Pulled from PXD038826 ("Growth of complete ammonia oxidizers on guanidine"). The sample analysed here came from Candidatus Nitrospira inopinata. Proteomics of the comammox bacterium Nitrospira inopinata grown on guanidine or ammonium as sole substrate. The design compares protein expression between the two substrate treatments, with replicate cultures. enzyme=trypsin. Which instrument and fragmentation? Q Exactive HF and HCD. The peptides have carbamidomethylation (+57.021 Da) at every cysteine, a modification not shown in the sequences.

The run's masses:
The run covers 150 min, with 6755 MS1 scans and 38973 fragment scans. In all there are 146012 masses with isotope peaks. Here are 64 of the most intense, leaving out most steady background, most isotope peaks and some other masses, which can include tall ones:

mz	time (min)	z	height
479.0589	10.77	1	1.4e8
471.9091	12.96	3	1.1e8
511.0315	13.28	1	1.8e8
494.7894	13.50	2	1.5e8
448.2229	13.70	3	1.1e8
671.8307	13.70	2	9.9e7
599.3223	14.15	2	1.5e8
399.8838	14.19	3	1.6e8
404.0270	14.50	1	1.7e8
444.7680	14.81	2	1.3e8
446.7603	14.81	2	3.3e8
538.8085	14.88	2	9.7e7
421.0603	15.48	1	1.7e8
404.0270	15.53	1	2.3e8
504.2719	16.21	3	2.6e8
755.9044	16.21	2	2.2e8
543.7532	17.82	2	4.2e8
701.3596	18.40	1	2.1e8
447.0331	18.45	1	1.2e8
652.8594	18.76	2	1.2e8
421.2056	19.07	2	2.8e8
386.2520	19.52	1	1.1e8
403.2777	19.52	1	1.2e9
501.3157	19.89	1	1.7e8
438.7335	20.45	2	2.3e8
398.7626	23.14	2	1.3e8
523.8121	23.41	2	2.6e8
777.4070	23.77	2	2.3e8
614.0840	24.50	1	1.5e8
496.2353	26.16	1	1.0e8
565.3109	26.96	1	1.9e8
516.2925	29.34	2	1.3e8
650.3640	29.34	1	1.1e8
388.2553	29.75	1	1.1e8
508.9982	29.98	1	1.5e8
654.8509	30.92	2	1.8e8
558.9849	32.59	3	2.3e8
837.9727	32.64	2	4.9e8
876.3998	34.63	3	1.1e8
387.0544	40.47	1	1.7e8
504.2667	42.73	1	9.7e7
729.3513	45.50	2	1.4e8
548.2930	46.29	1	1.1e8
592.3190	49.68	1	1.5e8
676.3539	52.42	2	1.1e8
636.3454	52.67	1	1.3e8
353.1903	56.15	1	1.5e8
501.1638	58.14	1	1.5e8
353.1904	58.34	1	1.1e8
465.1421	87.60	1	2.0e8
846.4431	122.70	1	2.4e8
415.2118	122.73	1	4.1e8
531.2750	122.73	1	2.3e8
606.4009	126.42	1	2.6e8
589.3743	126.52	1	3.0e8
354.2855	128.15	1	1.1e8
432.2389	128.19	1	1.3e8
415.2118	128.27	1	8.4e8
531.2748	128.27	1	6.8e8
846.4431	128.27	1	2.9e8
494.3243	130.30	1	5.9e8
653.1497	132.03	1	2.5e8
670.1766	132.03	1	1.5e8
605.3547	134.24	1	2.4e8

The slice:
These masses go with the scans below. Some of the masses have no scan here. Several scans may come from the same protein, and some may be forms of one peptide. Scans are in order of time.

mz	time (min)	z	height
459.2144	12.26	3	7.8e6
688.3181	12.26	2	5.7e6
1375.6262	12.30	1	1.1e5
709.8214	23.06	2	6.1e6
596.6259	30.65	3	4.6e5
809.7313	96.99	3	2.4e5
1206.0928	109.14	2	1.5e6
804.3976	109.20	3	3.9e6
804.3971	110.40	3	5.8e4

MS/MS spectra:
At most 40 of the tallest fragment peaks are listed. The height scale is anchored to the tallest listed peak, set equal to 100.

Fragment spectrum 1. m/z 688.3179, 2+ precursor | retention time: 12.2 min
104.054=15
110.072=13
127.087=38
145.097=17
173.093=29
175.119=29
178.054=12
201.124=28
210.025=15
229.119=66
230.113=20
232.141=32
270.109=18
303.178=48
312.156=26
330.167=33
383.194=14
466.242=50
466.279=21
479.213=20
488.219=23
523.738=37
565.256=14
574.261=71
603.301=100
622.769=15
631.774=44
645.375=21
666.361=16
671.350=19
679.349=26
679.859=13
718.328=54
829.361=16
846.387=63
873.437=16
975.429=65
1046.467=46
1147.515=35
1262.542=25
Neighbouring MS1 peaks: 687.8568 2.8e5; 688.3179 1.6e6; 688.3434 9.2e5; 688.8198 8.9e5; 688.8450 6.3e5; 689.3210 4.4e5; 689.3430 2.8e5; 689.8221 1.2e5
Peak labels: 110.072 is imm. H; 145.097 is int(TA-CO); 173.093 is int(TA); 175.119 is y1; 201.124 is a2; 229.119 is b2; 232.141 is y2; 303.178 is y3; 312.156 is b3-H2O; 330.167 is b3; 383.194 is b4-H2O; 466.242 is y4; 479.213 is y8-H2O++; 488.219 is y8++; 523.738 is y9++; 565.256 is y10-H2O++; 574.261 is y10++; 603.301 is y5; 622.769 is y11-H2O++; 631.774 is y11++; 718.328 is y6; 829.361 is y7-NH3; 846.387 is y7; 975.429 is y8; 1046.467 is y9; 1147.515 is y10; 1262.542 is y11
Top candidate: IDTAEQDHYAGR
Posterior probability: 0.99

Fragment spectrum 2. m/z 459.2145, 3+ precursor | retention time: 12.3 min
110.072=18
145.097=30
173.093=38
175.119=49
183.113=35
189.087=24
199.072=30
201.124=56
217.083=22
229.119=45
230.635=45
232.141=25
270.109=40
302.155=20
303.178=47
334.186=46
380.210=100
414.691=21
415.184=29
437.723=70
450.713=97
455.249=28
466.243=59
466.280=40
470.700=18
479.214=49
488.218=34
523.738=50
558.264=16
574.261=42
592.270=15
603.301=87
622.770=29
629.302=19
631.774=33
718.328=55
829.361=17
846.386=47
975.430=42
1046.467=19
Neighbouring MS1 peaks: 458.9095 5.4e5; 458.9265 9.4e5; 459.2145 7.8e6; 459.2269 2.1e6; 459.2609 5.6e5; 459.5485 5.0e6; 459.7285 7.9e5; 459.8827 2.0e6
The same neutral mass as scan 1, in a different charge state and at about the same time. Shared peaks include that scan's y6, y7, y8, y8++, y9, y9++, y10++ and y11++.
Peak labels: 110.072 is imm. H; 145.097 is int(TA-CO); 173.093 is int(TA); 175.119 is y1; 189.087 is int(DT-CO); 199.072 is int(DT-H2O); 201.124 is a2; 217.083 is int(DT); 229.119 is b2; 232.141 is y2; 302.155 is y5++; 303.178 is y3; 414.691 is y7-H2O++; 415.184 is y7-NH3++; 466.243 is y4; 479.214 is y8-H2O++; 488.218 is y8++; 523.738 is y9++; 574.261 is y10++; 603.301 is y5; 622.770 is y11-H2O++; 631.774 is y11++; 718.328 is y6; 829.361 is y7-NH3; 846.386 is y7; 975.430 is y8; 1046.467 is y9
Top candidate: IDTAEQDHYAGR
Posterior probability: 0.99

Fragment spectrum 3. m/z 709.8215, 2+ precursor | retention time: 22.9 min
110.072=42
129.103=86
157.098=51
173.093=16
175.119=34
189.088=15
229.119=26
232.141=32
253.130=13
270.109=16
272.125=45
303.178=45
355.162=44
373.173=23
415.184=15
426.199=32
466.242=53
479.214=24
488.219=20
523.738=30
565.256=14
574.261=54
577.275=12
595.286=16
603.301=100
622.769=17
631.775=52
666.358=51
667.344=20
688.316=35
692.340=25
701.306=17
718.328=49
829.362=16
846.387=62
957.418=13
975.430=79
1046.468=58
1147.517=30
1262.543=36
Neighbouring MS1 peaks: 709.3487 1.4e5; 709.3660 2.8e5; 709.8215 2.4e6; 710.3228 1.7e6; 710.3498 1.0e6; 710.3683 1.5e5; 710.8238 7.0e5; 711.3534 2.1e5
Compared with scan 2, this peptide measures about 43.01 Da heavier. The peaks in common include scan 2's y6, y7, y8, y8++, y9, y9++, y10++ and y11++. Shifted by that mass: scan 2's b2 to 272.125.
Peak labels: 110.072 is imm. H; 129.103 is a1; 157.098 is b1; 173.093 is int(TA); 175.119 is y1; 232.141 is y2; 272.125 is b2; 303.178 is y3; 355.162 is b3-H2O; 373.173 is b3; 415.184 is y7-NH3++; 426.199 is b4-H2O; 466.242 is y4; 479.214 is y8-H2O++; 488.219 is y8++; 523.738 is y9++; 565.256 is y10-H2O++; 574.261 is y10++; 603.301 is y5; 622.769 is b11++; 631.775 is y11++; 701.306 is b6; 718.328 is y6; 829.362 is y7-NH3; 846.387 is y7; 957.418 is y8-H2O; 975.430 is y8; 1046.468 is y9; 1147.517 is y10; 1262.543 is y11
Top candidate: (+43.01)-IDTAEQDHYAGR
Posterior probability: 0.90

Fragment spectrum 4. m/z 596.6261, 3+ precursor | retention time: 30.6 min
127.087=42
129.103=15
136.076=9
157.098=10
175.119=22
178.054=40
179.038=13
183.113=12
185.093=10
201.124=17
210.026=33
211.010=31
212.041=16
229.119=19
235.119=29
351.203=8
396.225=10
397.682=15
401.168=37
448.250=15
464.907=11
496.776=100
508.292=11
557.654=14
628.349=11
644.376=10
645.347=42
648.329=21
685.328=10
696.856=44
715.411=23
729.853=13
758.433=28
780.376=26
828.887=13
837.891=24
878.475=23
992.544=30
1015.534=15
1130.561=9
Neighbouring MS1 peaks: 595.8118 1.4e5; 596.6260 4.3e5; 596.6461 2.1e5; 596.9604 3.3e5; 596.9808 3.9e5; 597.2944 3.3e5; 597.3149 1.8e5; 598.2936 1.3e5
Compared with scan 2, the neutral mass is about 412.23 Da heavier. The peaks in common include that scan's b2. Moved by the same mass: that scan's y2 to 644.376 (y6 here), y3 to 715.411 (y7 here), y4 to 878.475 (y8 here), y5 to 1015.534 (y9 here), y6 to 1130.561 (y10 here).
Peak labels: 136.076 is imm. Y; 201.124 is a2; 229.119 is b2; 644.376 is y6; 685.328 is y12-H2O++; 715.411 is y7; 729.853 is y13++; 780.376 is y14++; 828.887 is b15++; 837.891 is y15++; 878.475 is y8; 1015.534 is y9; 1130.561 is y10
Top candidate: IDTAEQDHYAGRIEGL
Posterior probability: 0.99

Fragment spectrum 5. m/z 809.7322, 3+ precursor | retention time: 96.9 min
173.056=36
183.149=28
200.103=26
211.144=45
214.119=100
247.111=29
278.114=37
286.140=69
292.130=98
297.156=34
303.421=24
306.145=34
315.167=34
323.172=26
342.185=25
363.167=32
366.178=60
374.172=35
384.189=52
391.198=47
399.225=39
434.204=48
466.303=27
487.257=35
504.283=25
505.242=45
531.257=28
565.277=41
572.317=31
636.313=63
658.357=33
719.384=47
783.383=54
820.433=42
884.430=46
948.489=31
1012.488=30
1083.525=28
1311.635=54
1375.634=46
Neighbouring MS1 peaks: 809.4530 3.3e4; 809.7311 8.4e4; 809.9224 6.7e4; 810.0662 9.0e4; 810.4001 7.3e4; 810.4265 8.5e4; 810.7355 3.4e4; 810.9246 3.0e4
Peak labels: 214.119 is b2; 297.156 is b3-H2O; 315.167 is b3; 384.189 is b4-H2O; 391.198 is int(YNL); 434.204 is y8-NH3++; 504.283 is int(YNLI); 531.257 is b5-H2O; 565.277 is y5; 572.317 is y6-CH4SO; 636.313 is y6; 719.384 is y7-CH4SO; 783.383 is y7; 820.433 is y8-CH4SO; 884.430 is y8; 948.489 is y9-CH4SO; 1012.488 is y9; 1083.525 is y10; 1311.635 is y12-CH4SO; 1375.634 is y12
Top candidate: (+43.01)-AVTSFYNLIYEAQTFATAM(+15.99)AR
Posterior probability: 0.40
Alternatives: none of these, 0.60

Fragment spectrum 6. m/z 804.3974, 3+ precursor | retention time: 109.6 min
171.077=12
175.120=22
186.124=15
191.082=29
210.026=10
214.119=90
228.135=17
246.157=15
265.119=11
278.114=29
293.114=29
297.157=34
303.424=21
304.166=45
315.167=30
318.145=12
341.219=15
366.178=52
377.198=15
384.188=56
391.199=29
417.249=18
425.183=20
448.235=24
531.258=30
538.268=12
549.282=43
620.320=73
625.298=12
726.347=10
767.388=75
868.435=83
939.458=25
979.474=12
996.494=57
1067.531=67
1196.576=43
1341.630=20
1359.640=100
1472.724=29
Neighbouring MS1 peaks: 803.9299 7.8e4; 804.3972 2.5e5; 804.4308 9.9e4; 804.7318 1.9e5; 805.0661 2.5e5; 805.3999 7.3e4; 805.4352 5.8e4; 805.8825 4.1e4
Peak labels: 175.120 is y1; 186.124 is a2; 214.119 is b2; 228.135 is int(NL); 246.157 is y2; 265.119 is int(YE-CO); 278.114 is int(YN); 293.114 is int(YE); 297.157 is b3-H2O; 315.167 is b3; 341.219 is int(NLI); 377.198 is y3; 384.188 is b4-H2O; 391.199 is int(YNL); 425.183 is int(FYN); 448.235 is y4; 531.258 is b5-H2O; 538.268 is int(FYNL); 549.282 is y5; 620.320 is y6; 767.388 is y7; 868.435 is y8; 939.458 is b8; 979.474 is y9-NH3; 996.494 is y9; 1067.531 is y10; 1196.576 is y11; 1341.630 is y12-H2O; 1359.640 is y12; 1472.724 is y13
Top candidate: (+43.01)-AVTSFYNLIYEAQTFATAMAR
Posterior probability: 0.80
Alternatives: none of these, 0.20

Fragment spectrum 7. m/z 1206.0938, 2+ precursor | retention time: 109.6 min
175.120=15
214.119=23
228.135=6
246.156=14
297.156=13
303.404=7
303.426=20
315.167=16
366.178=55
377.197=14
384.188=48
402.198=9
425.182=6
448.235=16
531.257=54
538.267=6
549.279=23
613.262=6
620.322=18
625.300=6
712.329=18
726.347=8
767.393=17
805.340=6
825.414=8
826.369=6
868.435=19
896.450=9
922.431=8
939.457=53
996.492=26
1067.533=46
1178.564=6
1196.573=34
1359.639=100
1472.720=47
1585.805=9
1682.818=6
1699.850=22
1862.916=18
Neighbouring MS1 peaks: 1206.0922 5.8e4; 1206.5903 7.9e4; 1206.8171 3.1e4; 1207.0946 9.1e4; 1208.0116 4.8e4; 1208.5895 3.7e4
Peak labels: 175.120 is y1; 214.119 is b2; 228.135 is int(NL); 246.156 is y2; 297.156 is b3-H2O; 315.167 is b3; 377.197 is y3; 384.188 is b4-H2O; 402.198 is b4; 425.182 is int(FYN); 448.235 is y4; 531.257 is b5-H2O; 538.267 is int(FYNL); 549.279 is y5; 620.322 is y6; 712.329 is b6; 767.393 is y7; 826.369 is b7; 868.435 is y8; 922.431 is b8-NH3; 939.457 is b8; 996.492 is y9; 1067.533 is y10; 1178.564 is y11-H2O; 1196.573 is y11; 1359.639 is y12; 1472.720 is y13; 1585.805 is y14; 1682.818 is y15-NH3; 1699.850 is y15
Top candidate: (+43.01)-AVTSFYNLIYEAQTFATAMAR
Posterior probability: 0.85
Alternatives: none of these, 0.15

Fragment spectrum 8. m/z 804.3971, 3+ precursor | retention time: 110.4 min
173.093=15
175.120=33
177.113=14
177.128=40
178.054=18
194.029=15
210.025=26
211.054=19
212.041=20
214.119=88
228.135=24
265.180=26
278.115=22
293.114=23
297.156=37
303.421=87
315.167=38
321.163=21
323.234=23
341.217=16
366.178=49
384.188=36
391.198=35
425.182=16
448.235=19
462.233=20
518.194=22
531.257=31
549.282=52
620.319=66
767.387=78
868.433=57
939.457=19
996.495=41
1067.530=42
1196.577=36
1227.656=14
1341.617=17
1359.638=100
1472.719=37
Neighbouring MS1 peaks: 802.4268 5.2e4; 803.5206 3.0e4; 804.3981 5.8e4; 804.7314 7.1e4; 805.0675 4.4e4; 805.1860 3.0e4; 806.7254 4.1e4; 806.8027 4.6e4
Same neutral mass as scan 7, in a different charge state. The peaks in common include that scan's y6, y7, y8, y9, y10, y11, y12 and y13.
Peak labels: 173.093 is int(AT); 175.120 is y1; 214.119 is b2; 228.135 is int(NL); 278.115 is int(YN); 293.114 is int(YE); 297.156 is b3-H2O; 315.167 is b3; 341.217 is int(NLI); 384.188 is b4-H2O; 391.198 is int(YNL); 425.182 is int(FYN); 448.235 is y4; 531.257 is b5-H2O; 549.282 is y5; 620.319 is y6; 767.387 is y7; 868.433 is y8; 939.457 is b8; 996.495 is y9; 1067.530 is y10; 1196.577 is y11; 1341.617 is y12-H2O; 1359.638 is y12; 1472.719 is y13
Top candidate: (+43.01)-AVTSFYNLIYEAQTFATAMAR
Posterior probability: 0.85
Alternatives: none of these, 0.15

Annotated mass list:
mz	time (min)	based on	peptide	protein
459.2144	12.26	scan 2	IDTAEQDHYAGR	Uncharacterized protein (A0A0S4KN20)
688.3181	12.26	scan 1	IDTAEQDHYAGR	Uncharacterized protein (A0A0S4KN20)
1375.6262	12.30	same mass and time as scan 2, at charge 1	IDTAEQDHYAGR	Uncharacterized protein (A0A0S4KN20)
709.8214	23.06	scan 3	(+43.01)-IDTAEQDHYAGR	Uncharacterized protein (A0A0S4KN20)
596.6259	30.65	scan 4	IDTAEQDHYAGRIEGL	Uncharacterized protein (A0A0S4KN20)
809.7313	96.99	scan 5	(+43.01)-AVTSFYNLIYEAQTFATAM(+15.99)AR (only a guess)	Uncharacterized protein (A0A0S4KN20), if the peptide is right
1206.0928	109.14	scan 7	(+43.01)-AVTSFYNLIYEAQTFATAMAR	Uncharacterized protein (A0A0S4KN20)
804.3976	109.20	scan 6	(+43.01)-AVTSFYNLIYEAQTFATAMAR (uncertain)	Uncharacterized protein (A0A0S4KN20), if the peptide is right
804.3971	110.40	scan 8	(+43.01)-AVTSFYNLIYEAQTFATAMAR	Uncharacterized protein (A0A0S4KN20)

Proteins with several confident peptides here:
- Scans 1, 2, 3, 4, 7 and 8: 3 peptides of Uncharacterized protein (NITINOP_0868, A0A0S4KN20, Candidatus Nitrospira). These scans cover residues 8-44 of its 122 residues. Scans 5 and 6 may belong here too.